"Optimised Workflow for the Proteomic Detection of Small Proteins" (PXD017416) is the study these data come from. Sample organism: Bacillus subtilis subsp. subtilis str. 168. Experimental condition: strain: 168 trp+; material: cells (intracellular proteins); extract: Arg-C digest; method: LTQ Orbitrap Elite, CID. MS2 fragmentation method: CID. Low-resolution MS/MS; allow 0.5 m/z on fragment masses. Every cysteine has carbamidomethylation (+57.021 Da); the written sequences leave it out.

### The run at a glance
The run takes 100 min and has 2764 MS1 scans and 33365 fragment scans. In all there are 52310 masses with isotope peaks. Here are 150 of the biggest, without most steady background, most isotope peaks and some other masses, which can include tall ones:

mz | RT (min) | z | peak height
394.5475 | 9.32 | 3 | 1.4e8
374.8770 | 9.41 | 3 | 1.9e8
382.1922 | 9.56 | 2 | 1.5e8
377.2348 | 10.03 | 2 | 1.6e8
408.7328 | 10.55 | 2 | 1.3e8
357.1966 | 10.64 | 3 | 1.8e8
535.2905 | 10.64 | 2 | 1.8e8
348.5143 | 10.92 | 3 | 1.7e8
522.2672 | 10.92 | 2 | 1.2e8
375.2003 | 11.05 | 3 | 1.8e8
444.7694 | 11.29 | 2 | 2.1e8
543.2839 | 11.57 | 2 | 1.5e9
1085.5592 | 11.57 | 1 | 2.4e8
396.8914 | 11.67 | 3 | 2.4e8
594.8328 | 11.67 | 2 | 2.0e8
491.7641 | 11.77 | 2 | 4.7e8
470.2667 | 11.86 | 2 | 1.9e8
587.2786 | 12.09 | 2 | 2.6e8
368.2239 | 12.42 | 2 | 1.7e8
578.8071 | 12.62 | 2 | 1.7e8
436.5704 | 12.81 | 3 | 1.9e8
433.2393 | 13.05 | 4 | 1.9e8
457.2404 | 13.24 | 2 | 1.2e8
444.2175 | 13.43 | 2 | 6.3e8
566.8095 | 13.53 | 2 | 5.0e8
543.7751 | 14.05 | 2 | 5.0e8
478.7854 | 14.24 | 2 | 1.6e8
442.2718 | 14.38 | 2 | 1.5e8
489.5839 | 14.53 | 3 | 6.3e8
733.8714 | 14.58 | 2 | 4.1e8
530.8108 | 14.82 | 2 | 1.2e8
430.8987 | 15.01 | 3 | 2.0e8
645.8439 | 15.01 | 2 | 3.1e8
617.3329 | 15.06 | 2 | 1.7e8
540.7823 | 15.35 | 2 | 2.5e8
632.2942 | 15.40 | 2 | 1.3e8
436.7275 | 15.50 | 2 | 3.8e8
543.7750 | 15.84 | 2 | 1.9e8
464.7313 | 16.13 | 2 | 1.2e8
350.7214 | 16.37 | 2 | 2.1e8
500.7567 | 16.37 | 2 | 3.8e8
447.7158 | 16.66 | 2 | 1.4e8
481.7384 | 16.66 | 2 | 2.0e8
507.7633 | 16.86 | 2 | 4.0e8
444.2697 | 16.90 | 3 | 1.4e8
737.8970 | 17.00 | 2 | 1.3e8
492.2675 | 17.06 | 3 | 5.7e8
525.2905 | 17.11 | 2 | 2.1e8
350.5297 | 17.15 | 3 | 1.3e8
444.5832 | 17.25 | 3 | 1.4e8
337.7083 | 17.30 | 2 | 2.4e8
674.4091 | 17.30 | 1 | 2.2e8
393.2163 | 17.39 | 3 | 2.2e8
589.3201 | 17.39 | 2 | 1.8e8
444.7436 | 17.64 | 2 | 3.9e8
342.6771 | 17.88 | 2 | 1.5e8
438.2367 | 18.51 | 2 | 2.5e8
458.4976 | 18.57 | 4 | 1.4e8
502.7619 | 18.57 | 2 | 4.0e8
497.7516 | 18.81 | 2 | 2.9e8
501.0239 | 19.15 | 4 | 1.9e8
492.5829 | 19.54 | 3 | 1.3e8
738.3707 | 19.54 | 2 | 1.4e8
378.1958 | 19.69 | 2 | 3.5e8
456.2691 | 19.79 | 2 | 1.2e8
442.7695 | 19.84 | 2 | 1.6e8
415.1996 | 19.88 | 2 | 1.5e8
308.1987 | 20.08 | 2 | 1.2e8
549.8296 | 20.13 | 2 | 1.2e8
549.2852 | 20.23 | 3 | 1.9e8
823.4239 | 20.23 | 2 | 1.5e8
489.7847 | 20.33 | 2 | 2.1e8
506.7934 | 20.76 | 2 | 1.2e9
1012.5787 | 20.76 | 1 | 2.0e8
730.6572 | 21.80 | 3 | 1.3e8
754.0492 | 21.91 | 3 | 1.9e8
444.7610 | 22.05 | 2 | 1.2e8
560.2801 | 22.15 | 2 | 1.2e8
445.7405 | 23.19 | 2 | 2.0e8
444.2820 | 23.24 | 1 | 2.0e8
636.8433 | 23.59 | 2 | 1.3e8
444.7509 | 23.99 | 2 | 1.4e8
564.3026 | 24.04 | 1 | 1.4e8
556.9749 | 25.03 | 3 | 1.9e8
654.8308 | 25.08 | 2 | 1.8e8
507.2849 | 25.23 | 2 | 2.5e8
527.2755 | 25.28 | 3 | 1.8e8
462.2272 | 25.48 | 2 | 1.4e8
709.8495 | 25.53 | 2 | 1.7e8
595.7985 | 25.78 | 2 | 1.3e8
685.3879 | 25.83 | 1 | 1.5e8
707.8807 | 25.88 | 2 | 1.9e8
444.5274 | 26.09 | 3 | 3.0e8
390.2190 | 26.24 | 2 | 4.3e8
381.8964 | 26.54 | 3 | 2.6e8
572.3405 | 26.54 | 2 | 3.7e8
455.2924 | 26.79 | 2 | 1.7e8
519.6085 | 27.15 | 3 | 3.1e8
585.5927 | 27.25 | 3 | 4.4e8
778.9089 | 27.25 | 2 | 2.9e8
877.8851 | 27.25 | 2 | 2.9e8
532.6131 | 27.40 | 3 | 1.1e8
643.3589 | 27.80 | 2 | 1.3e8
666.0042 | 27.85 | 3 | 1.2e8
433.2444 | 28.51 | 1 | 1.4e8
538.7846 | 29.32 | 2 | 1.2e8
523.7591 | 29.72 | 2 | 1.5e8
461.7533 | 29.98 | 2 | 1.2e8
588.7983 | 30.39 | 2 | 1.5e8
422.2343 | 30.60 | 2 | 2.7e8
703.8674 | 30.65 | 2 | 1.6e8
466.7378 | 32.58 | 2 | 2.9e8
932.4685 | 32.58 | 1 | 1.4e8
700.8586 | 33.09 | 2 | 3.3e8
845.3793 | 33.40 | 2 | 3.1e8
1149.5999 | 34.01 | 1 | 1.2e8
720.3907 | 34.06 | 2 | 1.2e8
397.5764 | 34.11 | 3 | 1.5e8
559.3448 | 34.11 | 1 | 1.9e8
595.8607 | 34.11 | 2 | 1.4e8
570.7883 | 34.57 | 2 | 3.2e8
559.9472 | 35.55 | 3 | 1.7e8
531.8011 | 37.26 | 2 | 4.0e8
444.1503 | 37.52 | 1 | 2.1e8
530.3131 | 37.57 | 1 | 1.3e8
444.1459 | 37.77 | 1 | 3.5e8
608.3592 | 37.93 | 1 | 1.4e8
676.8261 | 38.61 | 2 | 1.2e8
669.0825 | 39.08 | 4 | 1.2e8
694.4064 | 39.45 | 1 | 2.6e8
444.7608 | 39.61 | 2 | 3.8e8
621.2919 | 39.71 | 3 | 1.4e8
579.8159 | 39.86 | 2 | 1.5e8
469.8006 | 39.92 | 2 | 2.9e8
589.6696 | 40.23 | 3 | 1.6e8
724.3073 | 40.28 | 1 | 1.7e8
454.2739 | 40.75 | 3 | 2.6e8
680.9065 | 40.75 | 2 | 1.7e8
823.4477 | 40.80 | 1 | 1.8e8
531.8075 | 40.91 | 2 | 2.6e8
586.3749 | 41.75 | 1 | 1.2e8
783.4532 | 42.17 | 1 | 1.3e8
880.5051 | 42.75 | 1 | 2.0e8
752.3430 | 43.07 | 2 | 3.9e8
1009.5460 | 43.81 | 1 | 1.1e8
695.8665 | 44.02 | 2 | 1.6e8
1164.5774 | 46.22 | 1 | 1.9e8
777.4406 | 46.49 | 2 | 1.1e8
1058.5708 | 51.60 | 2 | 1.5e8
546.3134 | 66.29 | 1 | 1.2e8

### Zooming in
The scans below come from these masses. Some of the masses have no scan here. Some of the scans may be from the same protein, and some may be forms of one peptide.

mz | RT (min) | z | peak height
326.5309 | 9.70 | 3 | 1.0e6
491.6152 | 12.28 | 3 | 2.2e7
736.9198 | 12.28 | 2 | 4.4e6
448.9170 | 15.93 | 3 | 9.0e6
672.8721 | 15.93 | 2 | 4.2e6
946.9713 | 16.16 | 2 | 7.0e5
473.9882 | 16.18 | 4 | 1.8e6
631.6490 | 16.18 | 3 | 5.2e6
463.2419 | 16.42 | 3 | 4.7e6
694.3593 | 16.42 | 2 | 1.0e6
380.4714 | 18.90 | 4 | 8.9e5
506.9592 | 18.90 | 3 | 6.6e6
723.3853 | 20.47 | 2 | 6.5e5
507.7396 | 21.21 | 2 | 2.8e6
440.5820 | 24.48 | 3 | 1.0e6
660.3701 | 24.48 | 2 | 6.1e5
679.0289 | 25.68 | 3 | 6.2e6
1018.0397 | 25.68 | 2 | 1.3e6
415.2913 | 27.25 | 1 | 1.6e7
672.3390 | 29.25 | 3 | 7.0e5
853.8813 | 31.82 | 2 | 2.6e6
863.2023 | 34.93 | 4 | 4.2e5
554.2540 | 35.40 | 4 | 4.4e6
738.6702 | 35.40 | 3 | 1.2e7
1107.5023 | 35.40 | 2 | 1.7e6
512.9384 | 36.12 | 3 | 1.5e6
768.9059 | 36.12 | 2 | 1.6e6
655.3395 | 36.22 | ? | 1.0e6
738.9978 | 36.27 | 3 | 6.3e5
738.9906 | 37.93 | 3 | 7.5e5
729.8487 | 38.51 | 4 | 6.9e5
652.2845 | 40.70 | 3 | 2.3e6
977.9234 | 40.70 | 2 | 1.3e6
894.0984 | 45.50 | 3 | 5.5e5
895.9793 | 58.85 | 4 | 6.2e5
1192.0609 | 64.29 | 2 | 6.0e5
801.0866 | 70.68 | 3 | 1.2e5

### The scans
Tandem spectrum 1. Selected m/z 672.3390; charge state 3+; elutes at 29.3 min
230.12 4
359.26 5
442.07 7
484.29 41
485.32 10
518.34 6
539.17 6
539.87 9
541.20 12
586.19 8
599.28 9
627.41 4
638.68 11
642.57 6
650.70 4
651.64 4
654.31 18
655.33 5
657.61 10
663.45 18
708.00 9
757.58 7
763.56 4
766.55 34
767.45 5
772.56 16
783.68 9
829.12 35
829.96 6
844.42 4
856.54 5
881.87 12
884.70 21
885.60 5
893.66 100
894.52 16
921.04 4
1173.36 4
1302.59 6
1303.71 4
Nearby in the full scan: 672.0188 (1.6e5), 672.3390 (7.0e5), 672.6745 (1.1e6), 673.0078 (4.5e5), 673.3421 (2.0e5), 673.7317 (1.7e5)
Peak assignments: 484.29 y4 | 599.28 y5 | 856.54 y7 | 586.19 y9(2+) | 650.70 y10(2+) | 708.00 y11(2+) | 772.56 y12(2+) | 829.12 y13(2+) | 893.66 y14(2+) | 638.68 y15(3+) | 230.12 b2 | 359.26 b3 | 844.42 b7 | 766.55 b12(2+) | 921.04 b15(2+) | 763.56 y12-H2O(2+) | 884.70 y14-H2O(2+) | 757.58 b12-H2O(2+) | 485.32 y4 M+1
Possible sequences:
1) TKEIENEWEQ[+0.9840]KDPLVR [95%]
Source protein: Pyruvate dehydrogenase E1 component subunit alpha (pdhA, P21881)

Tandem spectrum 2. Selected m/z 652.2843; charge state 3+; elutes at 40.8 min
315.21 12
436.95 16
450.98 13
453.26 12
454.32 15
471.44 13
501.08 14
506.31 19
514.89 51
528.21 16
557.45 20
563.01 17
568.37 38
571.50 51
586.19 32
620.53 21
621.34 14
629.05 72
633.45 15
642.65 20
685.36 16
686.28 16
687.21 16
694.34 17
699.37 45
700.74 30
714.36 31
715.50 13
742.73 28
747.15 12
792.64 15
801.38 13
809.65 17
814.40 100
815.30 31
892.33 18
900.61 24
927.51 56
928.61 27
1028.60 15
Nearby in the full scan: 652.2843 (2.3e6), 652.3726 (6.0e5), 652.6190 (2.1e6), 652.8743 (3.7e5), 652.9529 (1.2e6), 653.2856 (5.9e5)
Peak assignments: 453.26 y3 | 568.37 y4 | 699.37 y5 | 814.40 y6 | 927.51 y7 | 528.21 y8(2+) | 471.44 b4 | 586.19 b5 | 714.36 b6 | 900.61 b7 | 450.98 b7(2+) | 1028.60 b8 | 514.89 b8(2+) | 571.50 b9(2+) | 629.05 b10(2+) | 694.34 b11(2+) | 809.65 b13(2+) | 454.32 b4-NH3 | 685.36 y10(2+) or b11-H2O(2+) | 715.50 b6 M+1 | 815.30 y6 M+1 | 928.61 y7 M+1
Possible sequences:
1) KNDIDQWQLDMDDYR [99%]
Source protein: Uncharacterized lipoprotein YcdA (ycdA, O34538)

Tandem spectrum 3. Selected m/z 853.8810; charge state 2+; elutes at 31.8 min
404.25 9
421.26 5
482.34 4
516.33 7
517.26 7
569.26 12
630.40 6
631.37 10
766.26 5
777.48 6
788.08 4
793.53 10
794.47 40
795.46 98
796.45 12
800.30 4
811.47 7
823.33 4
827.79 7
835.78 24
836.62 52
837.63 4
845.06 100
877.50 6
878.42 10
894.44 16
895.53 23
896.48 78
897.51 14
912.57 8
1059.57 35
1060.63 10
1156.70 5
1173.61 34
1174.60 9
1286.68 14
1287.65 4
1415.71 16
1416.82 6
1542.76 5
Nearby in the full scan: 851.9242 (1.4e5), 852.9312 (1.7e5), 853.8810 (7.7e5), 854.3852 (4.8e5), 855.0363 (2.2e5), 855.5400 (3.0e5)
Peak assignments: 482.34 y4 | 569.26 y5 | 795.46 y7 | 896.48 y8 | 1059.57 y9 | 1173.61 y10 | 1286.68 y11 | 1415.71 y12 | 421.26 b3 | 811.47 b6 | 912.57 b7 | 777.48 y7-H2O | 878.42 y8-H2O | 1156.70 y10-NH3 | 404.25 b3-NH3 | 516.33 b4-H2O | 630.40 b5-H2O | 631.37 b5-NH3 | 793.53 b6-H2O | 794.47 b6-NH3 | 894.44 b7-H2O | 895.53 b7-NH3 | 1542.76 b13-H2O | 845.06 parent-H2O(2+) | 796.45 y7 M+1 | 897.51 y8 M+1 | 1060.63 y9 M+1 | 1174.60 y10 M+1 | 1287.65 y11 M+1 | 1416.82 y12 M+1
Possible sequences:
1) QYELNYTPESYGDK [99%]
Source protein: Uncharacterized lipoprotein YcdA (ycdA, O34538)

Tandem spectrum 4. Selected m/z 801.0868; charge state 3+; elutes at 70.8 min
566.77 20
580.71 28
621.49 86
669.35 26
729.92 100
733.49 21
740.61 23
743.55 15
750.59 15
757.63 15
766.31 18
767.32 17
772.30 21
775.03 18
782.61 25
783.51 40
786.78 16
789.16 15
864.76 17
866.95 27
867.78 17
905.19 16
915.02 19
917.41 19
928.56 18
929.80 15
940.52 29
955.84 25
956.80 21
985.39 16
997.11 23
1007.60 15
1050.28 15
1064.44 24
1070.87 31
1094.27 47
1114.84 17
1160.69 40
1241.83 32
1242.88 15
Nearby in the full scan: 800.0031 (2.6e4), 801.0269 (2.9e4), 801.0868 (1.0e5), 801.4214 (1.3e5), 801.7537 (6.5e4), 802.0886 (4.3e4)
Peak assignments: 669.35 y5 | 740.61 y6 | 1241.83 y10 | 621.49 y10(2+) | 775.03 y13(2+) | 1094.27 y18(2+) | 729.92 y18(3+) | 1160.69 b10 | 866.95 b15(2+) | 940.52 b16(2+) | 997.11 b17(2+) | 1070.87 b18(2+) | 1242.88 y10 M+1
Possible sequences:
1) DVPQ[+0.9840]LIWHGLPLYQAFLFSR [90%]
Source protein: Pyruvate dehydrogenase E1 component subunit alpha (pdhA, P21881)

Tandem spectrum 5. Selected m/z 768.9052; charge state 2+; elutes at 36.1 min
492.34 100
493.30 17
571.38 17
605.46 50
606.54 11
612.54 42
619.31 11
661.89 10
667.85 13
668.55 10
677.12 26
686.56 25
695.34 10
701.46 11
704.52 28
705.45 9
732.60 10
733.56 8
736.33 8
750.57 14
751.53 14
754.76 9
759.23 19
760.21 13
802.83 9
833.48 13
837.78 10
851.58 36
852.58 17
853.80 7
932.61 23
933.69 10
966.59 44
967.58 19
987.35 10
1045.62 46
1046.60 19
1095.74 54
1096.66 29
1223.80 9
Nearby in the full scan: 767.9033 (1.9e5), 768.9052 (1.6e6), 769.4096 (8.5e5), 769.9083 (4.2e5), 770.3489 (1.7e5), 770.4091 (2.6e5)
Peak assignments: 492.34 y4 | 605.46 y5 | 704.52 y6 | 851.58 y7 | 966.59 y8 | 1095.74 y9 | 1223.80 y10 | 612.54 y10(2+) | 677.12 y11(2+) | 571.38 b5 | 833.48 b7 | 932.61 b8 | 1045.62 b9 | 493.30 y4 M+1 | 606.54 y5 M+1 | 705.45 y6 M+1 | 852.58 y7 M+1 | 933.69 b8 M+1 | 967.58 y8 M+1 | 1046.60 b9 M+1 | 1096.66 y9 M+1
Possible sequences:
1) ALEKEDFVLPGYR [99%]
Source protein: Pyruvate dehydrogenase E1 component subunit alpha (pdhA, P21881)

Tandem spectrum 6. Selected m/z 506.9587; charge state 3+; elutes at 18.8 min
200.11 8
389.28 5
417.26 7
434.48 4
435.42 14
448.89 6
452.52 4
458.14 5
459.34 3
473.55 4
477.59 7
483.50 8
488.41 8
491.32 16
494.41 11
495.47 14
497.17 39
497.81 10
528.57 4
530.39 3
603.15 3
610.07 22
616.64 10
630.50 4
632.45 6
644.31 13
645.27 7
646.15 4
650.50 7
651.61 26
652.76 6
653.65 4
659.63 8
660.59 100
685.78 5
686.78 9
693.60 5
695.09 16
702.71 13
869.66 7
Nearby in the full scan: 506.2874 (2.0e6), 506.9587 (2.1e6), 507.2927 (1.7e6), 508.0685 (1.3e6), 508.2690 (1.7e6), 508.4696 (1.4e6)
Peak assignments: 417.26 y3 | 530.39 y4 | 644.31 y5 | 869.66 y7 | 435.42 y7(2+) | 528.57 y9(2+) | 610.07 y10(2+) | 660.59 y11(2+) | 483.50 y12(3+) | 200.11 b2 | 650.50 b6 | 495.47 b9(2+) | 651.61 y11-H2O(2+) | 632.45 b6-H2O | 645.27 y5 M+1
Possible sequences:
1) AKTYSVPKNIIER [99%]
Source protein: Probable transcriptional regulatory protein YeeI (yeeI, O31509)

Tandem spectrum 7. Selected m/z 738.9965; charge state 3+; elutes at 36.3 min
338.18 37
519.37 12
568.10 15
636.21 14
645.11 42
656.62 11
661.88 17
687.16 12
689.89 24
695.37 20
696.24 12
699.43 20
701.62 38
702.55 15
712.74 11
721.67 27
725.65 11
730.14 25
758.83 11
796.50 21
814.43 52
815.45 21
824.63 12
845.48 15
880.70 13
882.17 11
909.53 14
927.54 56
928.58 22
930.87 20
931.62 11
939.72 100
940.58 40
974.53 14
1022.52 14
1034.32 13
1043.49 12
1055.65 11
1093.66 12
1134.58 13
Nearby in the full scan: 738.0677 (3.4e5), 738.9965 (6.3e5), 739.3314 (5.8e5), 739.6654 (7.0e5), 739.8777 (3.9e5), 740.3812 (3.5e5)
Against scan 2, the neutral mass is about 260.14 Da heavier. The peaks in common include that scan's y4, y5, y6 and y7. Shifted by that mass, divided by the ion's charge: scan 2's b6 to 974.53 (b8 here), b8(2+) to 645.11 (b10(2+) here), b9(2+) to 701.62 (b11(2+) here), b10(2+) to 758.83 (b12(2+) here), b11(2+) to 824.63 (b13(2+) here).
Peak assignments: 338.18 y2 | 568.10 y4 | 699.43 y5 | 814.43 y6 | 927.54 y7 | 1055.65 y8 | 845.48 b7 | 974.53 b8 | 645.11 b10(2+) | 701.62 b11(2+) | 758.83 b12(2+) | 824.63 b13(2+) | 882.17 b14(2+) | 939.72 b15(2+) | 909.53 y7-H2O | 815.45 y6 M+1 | 928.58 y7 M+1
Possible sequences:
1) MKKNDIDQ[+0.9840]WQLDMDDYR [80%]
2) MKKN[+0.9840]DIDQWQLDMDDYR [10%]
Source protein: Uncharacterized lipoprotein YcdA (ycdA, O34538)

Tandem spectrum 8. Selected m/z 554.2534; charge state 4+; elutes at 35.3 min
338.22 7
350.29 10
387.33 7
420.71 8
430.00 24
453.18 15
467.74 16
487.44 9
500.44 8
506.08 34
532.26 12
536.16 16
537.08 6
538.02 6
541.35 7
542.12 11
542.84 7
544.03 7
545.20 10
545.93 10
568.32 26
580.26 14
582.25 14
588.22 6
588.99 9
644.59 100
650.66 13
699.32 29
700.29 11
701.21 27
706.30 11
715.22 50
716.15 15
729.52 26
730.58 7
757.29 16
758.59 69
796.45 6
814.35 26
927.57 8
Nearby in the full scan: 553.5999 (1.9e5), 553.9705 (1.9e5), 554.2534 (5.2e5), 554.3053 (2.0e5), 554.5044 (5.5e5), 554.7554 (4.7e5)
Compared with scan 2, this peptide measures about 259.15 Da heavier. Recurring here: scan 2's y3, y4, y5, y6 and y7. Shifted by that mass, divided by the ion's charge: scan 2's b7(2+) to 580.26 (b9(2+) here), b8(2+) to 644.59 (b10(2+) here), b9(2+) to 701.21 (b11(2+) here), b10(2+) to 758.59 (b12(2+) here).
Peak assignments: 338.22 y2 | 453.18 y3 | 568.32 y4 | 699.32 y5 | 350.29 y5(2+) | 814.35 y6 | 927.57 y7 | 487.44 b8(2+) | 580.26 b9(2+) | 387.33 b9(3+) | 644.59 b10(2+) | 701.21 b11(2+) | 467.74 b11(3+) | 758.59 b12(2+) | 506.08 b12(3+) | 588.22 b14(3+) | 796.45 y6-H2O | 700.29 y5 M+1
Possible sequences:
1) MKKNDIDQWQLDMDDYR [99%]
Source protein: Uncharacterized lipoprotein YcdA (ycdA, O34538)

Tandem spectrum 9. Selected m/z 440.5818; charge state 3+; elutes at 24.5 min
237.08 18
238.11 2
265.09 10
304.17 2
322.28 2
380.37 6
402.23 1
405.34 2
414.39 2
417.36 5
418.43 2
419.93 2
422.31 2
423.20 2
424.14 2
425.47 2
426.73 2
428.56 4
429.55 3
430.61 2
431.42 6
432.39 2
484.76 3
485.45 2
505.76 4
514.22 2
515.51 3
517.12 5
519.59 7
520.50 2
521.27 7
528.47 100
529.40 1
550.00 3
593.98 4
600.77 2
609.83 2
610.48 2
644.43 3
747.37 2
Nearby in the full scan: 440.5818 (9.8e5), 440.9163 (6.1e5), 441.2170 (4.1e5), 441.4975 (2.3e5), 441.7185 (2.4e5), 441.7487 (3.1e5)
Relative to scan 6, this peptide measures about 199.13 Da lighter. Shared peaks include scan 6's y3, y5, y9(2+) and y10(2+).
Peak assignments: 417.36 y3 | 644.43 y5 | 484.76 y8(2+) | 528.47 y9(2+) | 609.83 y10(2+) | 265.09 b2 | 237.08 a2 | 418.43 y3 M+1
Possible sequences:
1) TYSVPKNIIER [99%]
Source protein: Probable transcriptional regulatory protein YeeI (yeeI, O31509)

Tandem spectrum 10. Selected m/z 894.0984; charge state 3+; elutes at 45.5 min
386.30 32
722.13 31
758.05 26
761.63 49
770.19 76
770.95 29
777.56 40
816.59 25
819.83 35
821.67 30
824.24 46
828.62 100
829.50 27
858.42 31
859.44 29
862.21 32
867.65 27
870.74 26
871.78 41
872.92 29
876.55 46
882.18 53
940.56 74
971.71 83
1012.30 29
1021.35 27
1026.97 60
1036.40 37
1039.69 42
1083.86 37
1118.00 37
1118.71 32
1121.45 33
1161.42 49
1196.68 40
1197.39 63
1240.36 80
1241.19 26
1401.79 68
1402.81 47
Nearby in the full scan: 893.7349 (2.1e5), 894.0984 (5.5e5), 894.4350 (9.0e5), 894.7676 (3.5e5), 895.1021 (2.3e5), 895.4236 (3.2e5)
Peak assignments: 777.56 y6 | 940.56 y7 | 1039.69 y8 | 871.78 y14(2+) | 971.71 y16(2+) | 1036.40 y17(2+) | 1118.00 y18(2+) | 1161.42 y19(2+) | 1196.68 y20(2+) | 1240.36 y21(2+) | 821.67 b15(2+) | 870.74 b16(2+)
Possible sequences:
1) NSSASYEEAVKYALQVYPEEFKK [99%]
Source protein: Uncharacterized lipoprotein YcdA (ycdA, O34538)

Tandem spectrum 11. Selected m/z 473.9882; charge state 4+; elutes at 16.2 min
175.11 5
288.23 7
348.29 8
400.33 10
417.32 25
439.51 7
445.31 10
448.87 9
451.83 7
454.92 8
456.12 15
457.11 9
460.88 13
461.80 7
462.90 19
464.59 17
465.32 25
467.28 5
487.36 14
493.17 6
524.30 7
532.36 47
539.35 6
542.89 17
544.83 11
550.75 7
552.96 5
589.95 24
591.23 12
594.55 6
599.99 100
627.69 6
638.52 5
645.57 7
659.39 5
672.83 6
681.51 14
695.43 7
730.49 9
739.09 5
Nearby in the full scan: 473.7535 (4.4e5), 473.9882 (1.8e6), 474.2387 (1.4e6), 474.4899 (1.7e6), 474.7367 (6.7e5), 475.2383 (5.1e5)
Peak assignments: 175.11 y1 | 288.23 y2 | 417.32 y3 | 532.36 y4 | 695.43 y5 | 348.29 y5(2+) | 542.89 b11(2+) | 599.99 b12(2+) | 681.51 b13(2+) | 739.09 b14(2+) | 400.33 b12(3+) or y3-NH3 | 454.92 b13(3+) or y12-H2O(3+)
Possible sequences:
1) AIEKAKGGAEENYDELR [90%]
Source protein: Probable transcriptional regulatory protein YeeI (yeeI, O31509)

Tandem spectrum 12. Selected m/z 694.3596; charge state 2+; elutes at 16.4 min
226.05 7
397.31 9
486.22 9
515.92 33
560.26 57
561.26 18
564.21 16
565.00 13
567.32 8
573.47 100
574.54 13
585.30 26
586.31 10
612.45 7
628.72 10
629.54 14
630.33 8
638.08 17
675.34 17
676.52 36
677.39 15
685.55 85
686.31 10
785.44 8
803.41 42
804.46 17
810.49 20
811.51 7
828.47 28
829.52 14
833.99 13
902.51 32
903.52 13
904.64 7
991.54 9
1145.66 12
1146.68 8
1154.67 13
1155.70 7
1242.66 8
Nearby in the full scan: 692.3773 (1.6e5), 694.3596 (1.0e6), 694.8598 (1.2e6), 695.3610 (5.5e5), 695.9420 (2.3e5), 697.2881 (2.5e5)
Peak assignments: 397.31 y3 | 560.26 y4 | 675.34 y5 | 803.41 y6 | 902.51 y7 | 515.92 y8(2+) | 1145.66 y9 | 573.47 y9(2+) | 638.08 y10(2+) | 486.22 b4 | 585.30 b5 | 828.47 b7 | 991.54 b8 | 1154.67 b9 | 785.44 y6-H2O | 226.05 b2-NH3 | 567.32 b5-H2O | 810.49 b7-H2O | 612.45 b10-H2O(2+) | 685.55 parent-H2O(2+) | 561.26 y4 M+1 | 586.31 b5 M+1 | 804.46 y6 M+1 | 829.52 b7 M+1 | 903.52 y7 M+1 | 1146.68 y9 M+1 | 1155.70 b9 M+1
Possible sequences:
1) IEDKVKDYYSK [99%]
Source protein: Uncharacterized lipoprotein YcdA (ycdA, O34538)

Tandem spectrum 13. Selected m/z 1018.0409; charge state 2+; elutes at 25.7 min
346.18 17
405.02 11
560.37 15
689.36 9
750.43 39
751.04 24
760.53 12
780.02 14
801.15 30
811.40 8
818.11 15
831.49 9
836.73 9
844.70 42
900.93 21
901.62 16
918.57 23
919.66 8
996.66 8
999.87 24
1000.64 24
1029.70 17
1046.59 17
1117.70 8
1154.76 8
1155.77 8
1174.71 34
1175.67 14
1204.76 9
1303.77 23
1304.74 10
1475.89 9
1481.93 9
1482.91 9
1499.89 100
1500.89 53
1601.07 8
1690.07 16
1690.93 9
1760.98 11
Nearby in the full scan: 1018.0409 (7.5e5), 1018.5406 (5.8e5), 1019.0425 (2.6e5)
Peak assignments: 346.18 y3 | 560.37 y5 | 689.36 y6 | 760.53 y7 | 831.49 y8 | 918.57 y9 | 1046.59 y10 | 1174.71 y11 | 1303.77 y12 | 1499.89 y14 | 750.43 y14(2+) | 1601.07 y15 | 801.15 y15(2+) | 844.70 y16(2+) | 900.93 y17(2+) | 1117.70 b10 | 1204.76 b11 | 1475.89 b14 | 1690.07 b16 | 1760.98 b17 | 1481.93 y14-H2O | 1482.91 y14-NH3 | 919.66 y9 M+1 | 1175.67 y11 M+1 | 1304.74 y12 M+1 | 1500.89 y14 M+1 | 1690.93 b16 M+1
Possible sequences:
1) YAISTPVEKQSAAETIAQK [99%]
Source protein: Pyruvate dehydrogenase E1 component subunit alpha (pdhA, P21881)

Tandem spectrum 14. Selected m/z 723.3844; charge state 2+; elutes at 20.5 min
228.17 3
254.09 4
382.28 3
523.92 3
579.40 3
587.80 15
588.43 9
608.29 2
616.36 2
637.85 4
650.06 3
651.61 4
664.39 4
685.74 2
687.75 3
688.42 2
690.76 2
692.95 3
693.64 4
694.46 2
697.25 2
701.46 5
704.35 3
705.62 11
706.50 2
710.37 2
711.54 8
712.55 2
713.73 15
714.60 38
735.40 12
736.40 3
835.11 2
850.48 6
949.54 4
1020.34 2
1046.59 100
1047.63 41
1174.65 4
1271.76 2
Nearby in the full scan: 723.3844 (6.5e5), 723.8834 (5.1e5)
Peak assignments: 664.39 y6 | 735.40 y7 | 850.48 y8 | 949.54 y9 | 1046.59 y10 | 523.92 y10(2+) | 1174.65 y11 | 587.80 y11(2+) | 711.54 b7 | 1271.76 b13 | 254.09 b3-H2O | 382.28 b4-H2O | 579.40 b6-NH3 | 714.60 parent-H2O(2+) | 712.55 b7 M+1 | 736.40 y7 M+1 | 1047.63 y10 M+1
Possible sequences:
1) ATVKPVDASSLSDR [99%]
Source protein: Uncharacterized lipoprotein YcdA (ycdA, O34538)

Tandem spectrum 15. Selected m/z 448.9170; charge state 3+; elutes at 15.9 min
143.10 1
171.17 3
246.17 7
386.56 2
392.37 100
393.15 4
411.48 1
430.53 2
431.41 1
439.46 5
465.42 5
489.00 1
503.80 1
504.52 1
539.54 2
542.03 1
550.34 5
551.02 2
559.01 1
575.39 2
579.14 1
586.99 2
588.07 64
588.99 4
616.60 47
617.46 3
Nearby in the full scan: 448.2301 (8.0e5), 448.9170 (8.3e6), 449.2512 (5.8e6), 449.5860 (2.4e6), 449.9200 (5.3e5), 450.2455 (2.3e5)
Peak assignments: 246.17 y2 | 539.54 y10(2+) | 588.07 y11(2+) | 392.37 y11(3+) | 616.60 y12(2+) | 171.17 b2 | 550.34 b11(2+)
Possible sequences:
1) LGPASSEKTVEVK [99%]
Source protein: Uncharacterized lipoprotein YcdA (ycdA, O34538)

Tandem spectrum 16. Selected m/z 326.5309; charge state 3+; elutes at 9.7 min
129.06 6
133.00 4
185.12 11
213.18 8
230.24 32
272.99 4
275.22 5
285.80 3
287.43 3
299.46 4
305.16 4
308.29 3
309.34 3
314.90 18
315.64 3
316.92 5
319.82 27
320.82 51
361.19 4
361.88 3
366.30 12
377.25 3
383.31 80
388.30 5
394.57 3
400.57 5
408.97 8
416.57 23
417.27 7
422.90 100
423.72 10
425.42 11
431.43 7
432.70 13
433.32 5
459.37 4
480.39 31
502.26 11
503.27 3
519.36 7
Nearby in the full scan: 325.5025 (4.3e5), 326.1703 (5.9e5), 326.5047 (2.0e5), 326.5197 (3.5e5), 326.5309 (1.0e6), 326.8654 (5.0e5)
Peak assignments: 275.22 y2 | 388.30 y3 | 459.37 y4 | 230.24 y4(2+) | 361.19 y6(2+) | 425.42 y7(2+) | 519.36 b4 | 502.26 b4-NH3 | 416.57 b7(2+) or y7-H2O(2+) | 320.82 parent-H2O(3+) | 503.27 b4-NH3 M+1
Possible sequences:
1) KQFDAIKK [99%]
Source protein: Pyruvate dehydrogenase E1 component subunit alpha (pdhA, P21881)

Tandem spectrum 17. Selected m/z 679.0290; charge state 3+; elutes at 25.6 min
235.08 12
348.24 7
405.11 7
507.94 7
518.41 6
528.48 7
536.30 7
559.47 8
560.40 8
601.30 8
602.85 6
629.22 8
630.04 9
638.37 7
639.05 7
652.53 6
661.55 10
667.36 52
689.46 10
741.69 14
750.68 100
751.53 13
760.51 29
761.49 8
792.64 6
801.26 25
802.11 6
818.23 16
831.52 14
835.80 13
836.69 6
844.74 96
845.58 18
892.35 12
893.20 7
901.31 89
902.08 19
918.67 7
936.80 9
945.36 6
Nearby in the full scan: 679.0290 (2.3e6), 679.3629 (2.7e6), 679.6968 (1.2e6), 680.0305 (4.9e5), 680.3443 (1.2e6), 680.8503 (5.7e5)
Same neutral mass as scan 13, at another charge and at about the same time. Recurring here: scan 13's y6, y7, y8, y9, y14(2+), y15(2+), y16(2+) and y17(2+).
Peak assignments: 560.40 y5 | 689.46 y6 | 760.51 y7 | 831.52 y8 | 918.67 y9 | 652.53 y12(2+) | 750.68 y14(2+) | 801.26 y15(2+) | 844.74 y16(2+) | 901.31 y17(2+) | 936.80 y18(2+) | 235.08 b2 | 348.24 b3 | 536.30 b5 | 559.47 b10(2+) | 602.85 b11(2+) | 638.37 b12(2+) | 741.69 y14-H2O(2+) | 518.41 b5-H2O | 761.49 y7 M+1
Possible sequences:
1) YAISTPVEKQSAAETIAQK [99%]
Source protein: Pyruvate dehydrogenase E1 component subunit alpha (pdhA, P21881)

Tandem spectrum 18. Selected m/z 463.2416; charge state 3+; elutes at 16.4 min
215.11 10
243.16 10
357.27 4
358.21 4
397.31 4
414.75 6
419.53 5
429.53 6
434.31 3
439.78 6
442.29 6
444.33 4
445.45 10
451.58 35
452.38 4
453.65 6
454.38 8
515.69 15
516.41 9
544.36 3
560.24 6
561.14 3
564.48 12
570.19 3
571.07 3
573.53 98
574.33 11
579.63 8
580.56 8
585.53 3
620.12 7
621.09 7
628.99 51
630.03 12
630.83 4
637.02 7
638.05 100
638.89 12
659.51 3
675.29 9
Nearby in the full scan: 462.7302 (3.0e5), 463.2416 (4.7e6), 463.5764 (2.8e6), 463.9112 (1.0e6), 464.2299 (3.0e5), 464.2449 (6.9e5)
Same neutral mass as scan 12, in a different charge state and at about the same time. The peaks in common include scan 12's y3, y4, y5, y8(2+), y9(2+) and y10(2+).
Peak assignments: 397.31 y3 | 560.24 y4 | 675.29 y5 | 451.58 y7(2+) | 515.69 y8(2+) | 573.53 y9(2+) | 638.05 y10(2+) | 243.16 b2 | 358.21 b3 | 357.27 b6(2+) | 564.48 y9-H2O(2+) | 628.99 y10-H2O(2+) | 215.11 a2
Possible sequences:
1) IEDKVKDYYSK [99%]
Source protein: Uncharacterized lipoprotein YcdA (ycdA, O34538)

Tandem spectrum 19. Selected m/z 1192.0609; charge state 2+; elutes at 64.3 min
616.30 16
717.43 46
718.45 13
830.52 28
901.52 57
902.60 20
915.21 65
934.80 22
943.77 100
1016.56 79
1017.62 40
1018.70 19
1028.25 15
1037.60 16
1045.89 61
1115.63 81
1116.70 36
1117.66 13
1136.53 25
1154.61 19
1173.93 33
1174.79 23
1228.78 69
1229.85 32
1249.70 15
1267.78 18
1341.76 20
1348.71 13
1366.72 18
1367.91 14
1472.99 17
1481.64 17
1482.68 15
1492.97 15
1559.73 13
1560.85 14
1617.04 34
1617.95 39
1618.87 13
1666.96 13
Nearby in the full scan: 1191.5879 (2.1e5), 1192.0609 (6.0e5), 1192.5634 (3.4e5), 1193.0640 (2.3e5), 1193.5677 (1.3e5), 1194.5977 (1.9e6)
Peak assignments: 616.30 y5 | 717.43 y6 | 830.52 y7 | 901.52 y8 | 1016.56 y9 | 1115.63 y10 | 1228.78 y11 | 1341.76 y12 | 1472.99 y13 | 1617.04 y15 | 915.21 y17(2+) | 943.77 y18(2+) | 1045.89 y20(2+) | 1154.61 b11 | 1366.72 b13 | 1481.64 b14 | 1136.53 b11-H2O | 1249.70 b12-H2O | 1348.71 b13-H2O | 718.45 y6 M+1 | 902.60 y8 M+1 | 1017.62 y9 M+1 | 1116.70 y10 M+1 | 1229.85 y11 M+1 | 1367.91 b13 M+1 | 1482.68 b14 M+1 | 1617.95 y15 M+1
Possible sequences:
1) YEGFGPN[+0.9840]GSMIIVDALTNNVNR picked at isotope +1 [90%]
Source protein: Probable transcriptional regulatory protein YeeI (yeeI, O31509)

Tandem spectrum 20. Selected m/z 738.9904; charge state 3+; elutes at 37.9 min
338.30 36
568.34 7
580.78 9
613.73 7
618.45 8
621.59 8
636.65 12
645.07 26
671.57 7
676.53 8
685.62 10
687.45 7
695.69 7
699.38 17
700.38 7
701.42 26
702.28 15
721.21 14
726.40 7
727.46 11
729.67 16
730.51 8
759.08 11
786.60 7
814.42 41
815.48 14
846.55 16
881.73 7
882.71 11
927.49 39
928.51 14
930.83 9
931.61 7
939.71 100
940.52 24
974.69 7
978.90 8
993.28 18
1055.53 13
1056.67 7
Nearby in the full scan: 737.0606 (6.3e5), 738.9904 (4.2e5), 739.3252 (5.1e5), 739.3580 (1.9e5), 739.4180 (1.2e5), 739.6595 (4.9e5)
Against scan 8, this peptide measures about 0.96 Da heavier. Recurring here: scan 8's b10(2+), b11(2+), b12(2+), y2, y4, y5, y6 and y7.
Peak assignments: 338.30 y2 | 568.34 y4 | 699.38 y5 | 814.42 y6 | 927.49 y7 | 1055.53 y8 | 621.59 y9(2+) | 685.62 y10(2+) | 978.90 y15(2+) | 618.45 b5 | 846.55 b7 | 974.69 b8 | 580.78 b9(2+) | 645.07 b10(2+) | 701.42 b11(2+) | 759.08 b12(2+) | 939.71 b15(2+) | 676.53 y10-H2O(2+) | 700.38 y5 M+1 | 815.48 y6 M+1 | 928.51 y7 M+1 | 1056.67 y8 M+1
Possible sequences:
1) MKKN[+0.9840]DIDQWQLDMDDYR [65%]
2) MKKNDIDQ[+0.9840]WQLDMDDYR [20%]
Source protein: Uncharacterized lipoprotein YcdA (ycdA, O34538)

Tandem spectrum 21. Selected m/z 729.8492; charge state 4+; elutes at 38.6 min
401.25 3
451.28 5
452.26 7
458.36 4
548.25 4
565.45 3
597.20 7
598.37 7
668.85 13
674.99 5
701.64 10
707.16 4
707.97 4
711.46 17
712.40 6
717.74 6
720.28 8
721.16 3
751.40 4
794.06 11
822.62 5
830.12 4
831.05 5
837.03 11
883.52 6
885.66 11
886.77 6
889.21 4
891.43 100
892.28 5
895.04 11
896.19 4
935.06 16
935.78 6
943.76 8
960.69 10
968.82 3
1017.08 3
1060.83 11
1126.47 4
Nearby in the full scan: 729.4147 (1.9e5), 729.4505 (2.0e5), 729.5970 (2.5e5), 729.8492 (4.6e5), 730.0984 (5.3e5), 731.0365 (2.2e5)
Peak assignments: 720.28 y6 | 883.52 y7 | 830.12 y13(2+) | 1060.83 y17(2+) | 1126.47 y18(2+) | 794.06 y19(3+) | 837.03 y20(3+) | 891.43 y21(3+) | 960.69 b15(2+) | 895.04 b21(3+) | 935.06 y15-H2O(2+) or y22(3+) | 721.16 y6 M+1
Possible sequences:
1) IMYEKMPHN[+0.9840]LEEQFEIYTQKESK [35%]
2) IMYEKMPHNLEEQFEIYTQKESK picked at isotope +1 [35%]
3) IMYEKMPHNLEEQ[+0.9840]FEIYTQKESK [15%]
4) something unlisted [15%]
Source protein: Pyruvate dehydrogenase E1 component subunit alpha (pdhA, P21881)

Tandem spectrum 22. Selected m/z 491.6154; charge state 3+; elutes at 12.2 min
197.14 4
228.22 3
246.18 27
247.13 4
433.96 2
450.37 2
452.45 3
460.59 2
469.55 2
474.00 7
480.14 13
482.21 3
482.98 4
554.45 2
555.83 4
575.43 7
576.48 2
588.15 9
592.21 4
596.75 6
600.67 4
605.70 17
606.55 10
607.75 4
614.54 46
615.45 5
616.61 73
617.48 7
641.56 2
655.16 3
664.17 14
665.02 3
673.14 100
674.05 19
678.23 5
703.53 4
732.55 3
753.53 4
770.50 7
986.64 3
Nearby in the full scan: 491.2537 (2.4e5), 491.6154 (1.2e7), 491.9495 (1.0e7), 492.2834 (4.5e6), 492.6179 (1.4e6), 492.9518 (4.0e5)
Relative to scan 15, the neutral mass is about 128.10 Da heavier. The peaks in common include that scan's y2, y11(2+) and y12(2+). Shifted by that mass, divided by the ion's charge: scan 15's b11(2+) to 614.54 (b12(2+) here).
Peak assignments: 246.18 y2 | 575.43 y5 | 703.53 y6 | 588.15 y11(2+) | 616.61 y12(2+) | 673.14 y13(2+) | 554.45 b6 | 641.56 b7 | 770.50 b8 | 614.54 b12(2+) | 228.22 y2-H2O | 605.70 b12-H2O(2+) | 664.17 b13(2+) or y13-H2O(2+) | 576.48 y5 M+1
Possible sequences:
1) KLGPASSEKTVEVK [99%]
Source protein: Uncharacterized lipoprotein YcdA (ycdA, O34538)

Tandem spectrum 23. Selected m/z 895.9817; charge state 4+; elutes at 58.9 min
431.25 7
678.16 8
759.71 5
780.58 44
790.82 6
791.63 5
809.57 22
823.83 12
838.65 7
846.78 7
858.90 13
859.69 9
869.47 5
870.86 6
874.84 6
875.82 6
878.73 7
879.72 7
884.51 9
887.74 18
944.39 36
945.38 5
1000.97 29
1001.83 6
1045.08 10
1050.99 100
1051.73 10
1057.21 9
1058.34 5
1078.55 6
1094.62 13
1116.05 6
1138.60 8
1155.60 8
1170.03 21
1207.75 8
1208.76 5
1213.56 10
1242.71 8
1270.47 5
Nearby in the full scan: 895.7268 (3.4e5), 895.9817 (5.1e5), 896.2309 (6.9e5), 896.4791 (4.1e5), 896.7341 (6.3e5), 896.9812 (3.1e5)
Peak assignments: 884.51 y8 | 678.16 y13(2+) | 759.71 y14(2+) | 823.83 y15(2+) | 887.74 y17(2+) | 944.39 y18(2+) | 1000.97 y19(2+) | 1057.21 y20(2+) | 780.58 y22(3+) | 1213.56 y23(2+) | 809.57 y23(3+) | 870.86 y25(3+) | 1050.99 y30(3+) | 1094.62 y31(3+) | 1155.60 b11 | 1242.71 b12 | 878.73 y17-H2O(2+) | 1138.60 b11-NH3 | 1170.03 y22(2+) or b22(2+)
Possible sequences:
1) GNQMPDDVNALSPQIIIGAQYIQTAGVALGLKKR picked at isotope +1 [45%]
2) GNQMPDDVNALSPQIIIGAQ[+0.9840]YIQTAGVALGLKKR [15%]
3) GNQMPDDVNALSPQ[+0.9840]IIIGAQYIQTAGVALGLKKR [10%]
4) GNQMPDDVNALSPQIIIGAQYIQ[+0.9840]TAGVALGLKKR [10%]
5) something unlisted [20%]
Source protein: Pyruvate dehydrogenase E1 component subunit alpha (pdhA, P21881), if the peptide is right

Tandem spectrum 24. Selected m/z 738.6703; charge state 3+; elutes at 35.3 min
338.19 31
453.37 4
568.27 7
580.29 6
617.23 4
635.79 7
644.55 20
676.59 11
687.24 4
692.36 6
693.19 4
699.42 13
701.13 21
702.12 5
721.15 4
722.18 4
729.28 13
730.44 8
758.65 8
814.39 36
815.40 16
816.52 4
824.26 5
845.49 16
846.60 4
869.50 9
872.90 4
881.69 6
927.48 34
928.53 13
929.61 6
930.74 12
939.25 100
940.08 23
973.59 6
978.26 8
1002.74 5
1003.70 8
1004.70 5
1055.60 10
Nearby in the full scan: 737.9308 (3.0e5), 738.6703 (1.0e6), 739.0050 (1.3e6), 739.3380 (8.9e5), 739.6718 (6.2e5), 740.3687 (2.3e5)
Same neutral mass as scan 8, at another charge and at about the same time. The peaks in common include that scan's b11(2+), b12(2+), y2, y3, y4, y5, y6 and y7.
Peak assignments: 338.19 y2 | 453.37 y3 | 568.27 y4 | 699.42 y5 | 814.39 y6 | 927.48 y7 | 1055.60 y8 | 978.26 y15(2+) | 845.49 b7 | 973.59 b8 | 580.29 b9(2+) | 644.55 b10(2+) | 701.13 b11(2+) | 758.65 b12(2+) | 824.26 b13(2+) | 881.69 b14(2+) | 939.25 b15(2+) | 676.59 y10-H2O(2+) | 815.40 y6 M+1 | 846.60 b7 M+1 | 928.53 y7 M+1
Possible sequences:
1) MKKNDIDQWQLDMDDYR [99%]
Source protein: Uncharacterized lipoprotein YcdA (ycdA, O34538)

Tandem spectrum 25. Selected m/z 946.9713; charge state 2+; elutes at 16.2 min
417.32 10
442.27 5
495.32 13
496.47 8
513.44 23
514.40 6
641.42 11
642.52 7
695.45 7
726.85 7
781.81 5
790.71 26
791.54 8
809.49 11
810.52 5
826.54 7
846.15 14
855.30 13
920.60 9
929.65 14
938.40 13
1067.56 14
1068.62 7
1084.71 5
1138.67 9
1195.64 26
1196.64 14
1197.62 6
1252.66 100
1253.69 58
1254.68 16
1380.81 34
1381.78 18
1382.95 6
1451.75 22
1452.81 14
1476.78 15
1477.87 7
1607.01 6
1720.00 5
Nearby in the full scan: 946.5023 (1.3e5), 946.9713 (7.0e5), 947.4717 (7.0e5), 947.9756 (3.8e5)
Peak assignments: 417.32 y3 | 695.45 y5 | 809.49 y6 | 1067.56 y8 | 1138.67 y9 | 1195.64 y10 | 1252.66 y11 | 1380.81 y12 | 1451.75 y13 | 790.71 y14(2+) | 855.30 y15(2+) | 442.27 b4 | 513.44 b5 | 641.42 b6 | 826.54 b9 | 1084.71 b11 | 1476.78 b14 | 920.60 y7-H2O | 846.15 y15-H2O(2+) | 495.32 b5-H2O | 810.52 y6 M+1 | 1068.62 y8 M+1 | 1196.64 y10 M+1 | 1253.69 y11 M+1 | 1381.78 y12 M+1 | 1452.81 y13 M+1 | 1477.87 b14 M+1
Possible sequences:
1) AIEKAKGGAEENYDELR [99%]
Source protein: Probable transcriptional regulatory protein YeeI (yeeI, O31509)

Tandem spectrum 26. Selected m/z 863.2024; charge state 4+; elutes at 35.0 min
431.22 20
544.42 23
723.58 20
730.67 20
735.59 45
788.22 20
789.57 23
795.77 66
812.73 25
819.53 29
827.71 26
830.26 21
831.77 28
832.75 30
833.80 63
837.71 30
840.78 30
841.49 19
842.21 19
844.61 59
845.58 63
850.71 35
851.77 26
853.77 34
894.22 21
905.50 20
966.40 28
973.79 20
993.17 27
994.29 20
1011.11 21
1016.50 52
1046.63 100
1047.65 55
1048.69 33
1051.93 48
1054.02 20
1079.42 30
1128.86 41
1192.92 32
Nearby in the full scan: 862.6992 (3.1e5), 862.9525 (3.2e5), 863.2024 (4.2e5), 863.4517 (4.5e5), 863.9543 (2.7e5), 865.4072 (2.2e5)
Peak assignments: 735.59 y7 | 850.71 y8 | 1046.63 y10 | 723.58 y14(2+) | 788.22 y15(2+) | 837.71 y16(2+) | 894.22 y17(2+) | 1051.93 y20(2+) | 973.79 y28(3+) | 1016.50 y29(3+) | 831.77 b16(2+) | 905.50 b26(3+) | 812.73 b8-H2O | 993.17 b19-H2O(2+) | 1079.42 b21-H2O(2+) | 1128.86 b22-H2O(2+) | 1192.92 b23-H2O(2+) | 1054.02 b31(3+) or y30(3+) | 1047.65 y10 M+1
Possible sequences:
1) NSSIQAKTTSISKDEAIVEATVKPVDASSLSDR picked at isotope +2 [85%]
2) something unlisted [15%]
Source protein: Uncharacterized lipoprotein YcdA (ycdA, O34538)

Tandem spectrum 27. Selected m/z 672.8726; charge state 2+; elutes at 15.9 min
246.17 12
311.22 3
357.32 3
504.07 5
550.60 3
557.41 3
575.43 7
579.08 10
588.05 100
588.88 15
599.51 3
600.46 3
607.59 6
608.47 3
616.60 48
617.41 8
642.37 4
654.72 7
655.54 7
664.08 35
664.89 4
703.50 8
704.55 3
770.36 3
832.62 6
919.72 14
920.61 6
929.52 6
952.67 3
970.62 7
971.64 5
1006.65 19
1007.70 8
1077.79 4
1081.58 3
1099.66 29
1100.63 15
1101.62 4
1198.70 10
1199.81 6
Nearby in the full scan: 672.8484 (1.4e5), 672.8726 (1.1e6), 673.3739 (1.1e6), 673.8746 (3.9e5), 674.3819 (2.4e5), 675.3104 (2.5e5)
The same neutral mass as scan 15, at another charge and at about the same time. Shared peaks include scan 15's y2, y11(2+) and y12(2+).
Peak assignments: 246.17 y2 | 575.43 y5 | 703.50 y6 | 832.62 y7 | 919.72 y8 | 1006.65 y9 | 504.07 y9(2+) | 1077.79 y10 | 588.05 y11(2+) | 616.60 y12(2+) | 642.37 b7 | 770.36 b8 | 970.62 b10 | 1099.66 b11 | 1198.70 b12 | 357.32 y3-H2O | 557.41 y5-H2O | 579.08 y11-H2O(2+) | 952.67 b10-H2O | 1081.58 b11-H2O | 311.22 a4 | 664.08 parent-H2O(2+) | 704.55 y6 M+1 | 920.61 y8 M+1 | 971.64 b10 M+1 | 1007.70 y9 M+1 | 1100.63 b11 M+1 | 1199.81 b12 M+1
Possible sequences:
1) LGPASSEKTVEVK [99%]
Source protein: Uncharacterized lipoprotein YcdA (ycdA, O34538)

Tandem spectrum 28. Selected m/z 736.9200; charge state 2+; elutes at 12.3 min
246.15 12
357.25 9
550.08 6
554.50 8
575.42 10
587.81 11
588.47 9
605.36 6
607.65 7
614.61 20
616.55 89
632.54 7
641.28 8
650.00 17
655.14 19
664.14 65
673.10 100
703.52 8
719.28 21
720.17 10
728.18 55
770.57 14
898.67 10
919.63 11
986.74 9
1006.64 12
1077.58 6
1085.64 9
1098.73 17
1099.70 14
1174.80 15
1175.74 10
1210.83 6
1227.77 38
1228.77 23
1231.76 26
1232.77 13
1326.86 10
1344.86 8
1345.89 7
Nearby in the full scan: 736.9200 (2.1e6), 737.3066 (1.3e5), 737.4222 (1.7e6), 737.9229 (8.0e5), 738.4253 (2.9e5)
The same neutral mass as scan 22, at another charge and at about the same time. The peaks in common include scan 22's b8, b12(2+), y2, y5, y6, y11(2+), y12(2+) and y13(2+).
Peak assignments: 246.15 y2 | 575.42 y5 | 703.52 y6 | 919.63 y8 | 1006.64 y9 | 1077.58 y10 | 1174.80 y11 | 587.81 y11(2+) | 1231.76 y12 | 616.55 y12(2+) | 1344.86 y13 | 673.10 y13(2+) | 554.50 b6 | 641.28 b7 | 770.57 b8 | 898.67 b9 | 1098.73 b11 | 550.08 b11(2+) | 1227.77 b12 | 614.61 b12(2+) | 1326.86 b13 | 357.25 y3-H2O | 607.65 y12-H2O(2+) | 1210.83 b12-NH3 | 664.14 b13(2+) or y13-H2O(2+) | 728.18 parent-H2O(2+) | 1099.70 b11 M+1 | 1175.74 y11 M+1 | 1228.77 b12 M+1 | 1232.77 y12 M+1 | 1345.89 y13 M+1
Possible sequences:
1) KLGPASSEKTVEVK [99%]
Source protein: Uncharacterized lipoprotein YcdA (ycdA, O34538)

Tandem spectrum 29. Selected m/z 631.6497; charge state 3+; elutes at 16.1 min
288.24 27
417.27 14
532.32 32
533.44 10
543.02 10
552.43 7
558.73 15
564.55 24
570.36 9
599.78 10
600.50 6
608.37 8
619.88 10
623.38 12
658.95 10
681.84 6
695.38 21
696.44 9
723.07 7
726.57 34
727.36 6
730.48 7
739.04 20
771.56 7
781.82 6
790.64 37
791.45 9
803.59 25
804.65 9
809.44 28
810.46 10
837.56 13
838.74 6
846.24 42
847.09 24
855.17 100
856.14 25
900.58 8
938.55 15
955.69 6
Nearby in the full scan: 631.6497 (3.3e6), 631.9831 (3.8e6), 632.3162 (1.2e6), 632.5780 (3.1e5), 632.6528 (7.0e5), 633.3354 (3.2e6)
The same neutral mass as scan 25, at another charge and at about the same time. The peaks in common include scan 25's y3, y5, y6, y14(2+) and y15(2+).
Peak assignments: 288.24 y2 | 417.27 y3 | 532.32 y4 | 695.38 y5 | 809.44 y6 | 938.55 y7 | 726.57 y13(2+) | 790.64 y14(2+) | 855.17 y15(2+) | 955.69 b10 | 543.02 b11(2+) | 599.78 b12(2+) | 739.04 b14(2+) | 803.59 b15(2+) | 623.38 b6-H2O | 533.44 y4 M+1 | 696.44 y5 M+1 | 810.46 y6 M+1
Possible sequences:
1) AIEKAKGGAEENYDELR [99%]
Source protein: Probable transcriptional regulatory protein YeeI (yeeI, O31509)

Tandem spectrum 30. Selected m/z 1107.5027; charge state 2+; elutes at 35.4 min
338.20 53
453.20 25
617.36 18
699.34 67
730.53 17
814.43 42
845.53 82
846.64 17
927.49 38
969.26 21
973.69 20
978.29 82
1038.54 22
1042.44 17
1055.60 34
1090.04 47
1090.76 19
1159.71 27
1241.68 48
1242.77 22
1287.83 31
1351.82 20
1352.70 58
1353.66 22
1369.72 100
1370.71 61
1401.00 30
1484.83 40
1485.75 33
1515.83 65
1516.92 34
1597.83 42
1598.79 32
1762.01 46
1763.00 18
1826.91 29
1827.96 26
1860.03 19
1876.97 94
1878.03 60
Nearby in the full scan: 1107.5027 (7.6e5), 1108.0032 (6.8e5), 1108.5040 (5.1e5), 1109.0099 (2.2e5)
Same neutral mass as scan 24, at another charge and at about the same time. Recurring here: that scan's b8, y2, y3, y5, y6, y7, y8 and y15(2+).
Peak assignments: 338.20 y2 | 453.20 y3 | 699.34 y5 | 814.43 y6 | 927.49 y7 | 1055.60 y8 | 1241.68 y9 | 1369.72 y10 | 1484.83 y11 | 1597.83 y12 | 1826.91 y14 | 978.29 y15(2+) | 1042.44 y16(2+) | 617.36 b5 | 730.53 b6 | 845.53 b7 | 973.69 b8 | 1159.71 b9 | 1287.83 b10 | 1515.83 b12 | 1762.01 b14 | 1876.97 b15 | 1038.54 y8-NH3 | 1352.70 y10-NH3 | 969.26 y15-H2O(2+) | 1860.03 b15-NH3 | 846.64 b7 M+1 | 1242.77 y9 M+1 | 1353.66 y10-NH3 M+1 | 1370.71 y10 M+1 | 1485.75 y11 M+1 | 1516.92 b12 M+1 | 1598.79 y12 M+1 | 1763.00 b14 M+1 | 1827.96 y14 M+1 | 1878.03 b15 M+1
Possible sequences:
1) MKKNDIDQWQLDMDDYR [99%]
Source protein: Uncharacterized lipoprotein YcdA (ycdA, O34538)

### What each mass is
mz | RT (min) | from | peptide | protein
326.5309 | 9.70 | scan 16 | KQFDAIKK | pdhA
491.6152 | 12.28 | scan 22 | KLGPASSEKTVEVK | ycdA
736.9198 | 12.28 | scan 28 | KLGPASSEKTVEVK | ycdA
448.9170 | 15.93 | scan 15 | LGPASSEKTVEVK | ycdA
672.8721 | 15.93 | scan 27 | LGPASSEKTVEVK | ycdA
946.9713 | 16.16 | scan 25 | AIEKAKGGAEENYDELR | yeeI
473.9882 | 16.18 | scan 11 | AIEKAKGGAEENYDELR | yeeI
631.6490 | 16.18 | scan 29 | AIEKAKGGAEENYDELR | yeeI
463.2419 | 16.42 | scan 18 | IEDKVKDYYSK | ycdA
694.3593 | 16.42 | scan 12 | IEDKVKDYYSK | ycdA
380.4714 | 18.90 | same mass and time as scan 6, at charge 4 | AKTYSVPKNIIER | yeeI
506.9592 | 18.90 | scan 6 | AKTYSVPKNIIER | yeeI
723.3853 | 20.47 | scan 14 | ATVKPVDASSLSDR | ycdA
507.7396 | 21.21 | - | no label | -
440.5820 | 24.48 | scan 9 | TYSVPKNIIER | yeeI
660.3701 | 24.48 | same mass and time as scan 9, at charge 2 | TYSVPKNIIER | yeeI
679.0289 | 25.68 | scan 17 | YAISTPVEKQSAAETIAQK | pdhA
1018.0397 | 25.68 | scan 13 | YAISTPVEKQSAAETIAQK | pdhA
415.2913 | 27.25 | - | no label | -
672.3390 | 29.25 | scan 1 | TKEIENEWEQ[+0.9840]KDPLVR | pdhA
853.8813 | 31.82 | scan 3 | QYELNYTPESYGDK | ycdA
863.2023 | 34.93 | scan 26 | NSSIQAKTTSISKDEAIVEATVKPVDASSLSDR picked at isotope +2 | ycdA
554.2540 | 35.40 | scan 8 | MKKNDIDQWQLDMDDYR | ycdA
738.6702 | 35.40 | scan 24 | MKKNDIDQWQLDMDDYR | ycdA
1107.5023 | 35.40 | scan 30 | MKKNDIDQWQLDMDDYR | ycdA
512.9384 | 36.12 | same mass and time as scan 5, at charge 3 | ALEKEDFVLPGYR | pdhA
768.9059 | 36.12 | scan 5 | ALEKEDFVLPGYR | pdhA
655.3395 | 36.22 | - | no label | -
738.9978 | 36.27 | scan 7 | MKKNDIDQ[+0.9840]WQLDMDDYR (site uncertain) | ycdA
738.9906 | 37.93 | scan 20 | MKKN[+0.9840]DIDQWQLDMDDYR (site uncertain) | ycdA
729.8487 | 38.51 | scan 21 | IMYEKMPHN[+0.9840]LEEQFEIYTQKESK (uncertain) | pdhA
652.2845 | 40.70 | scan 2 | KNDIDQWQLDMDDYR | ycdA
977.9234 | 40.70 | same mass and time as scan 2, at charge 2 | KNDIDQWQLDMDDYR | ycdA
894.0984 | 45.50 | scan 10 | NSSASYEEAVKYALQVYPEEFKK | ycdA
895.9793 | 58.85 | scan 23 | GNQMPDDVNALSPQIIIGAQYIQTAGVALGLKKR picked at isotope +1 (only a guess) | pdhA, if the peptide is right
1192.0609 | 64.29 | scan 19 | YEGFGPN[+0.9840]GSMIIVDALTNNVNR picked at isotope +1 | yeeI
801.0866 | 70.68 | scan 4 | DVPQ[+0.9840]LIWHGLPLYQAFLFSR | pdhA

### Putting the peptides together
- Scans 1, 4, 5, 13, 16, 17 and 21: 6 peptides of Pyruvate dehydrogenase E1 component subunit alpha (pdhA, P21881). These scans cover residues 14-21, 94-126, 207-225, 286-301 and 349-371 of its 371 residues. Scan 23 may belong here too.
- Scans 2, 3, 7, 8, 10, 12, 14, 15, 18, 20, 22, 24, 26, 27, 28 and 30: 9 peptides of Uncharacterized lipoprotein YcdA (ycdA, O34538). These scans cover residues 135-148 and 247-343 of its 354 residues.
- Scans 6, 9, 11, 19, 25 and 29: 4 peptides of Probable transcriptional regulatory protein YeeI (yeeI, O31509). These scans cover residues 54-105 of its 239 residues.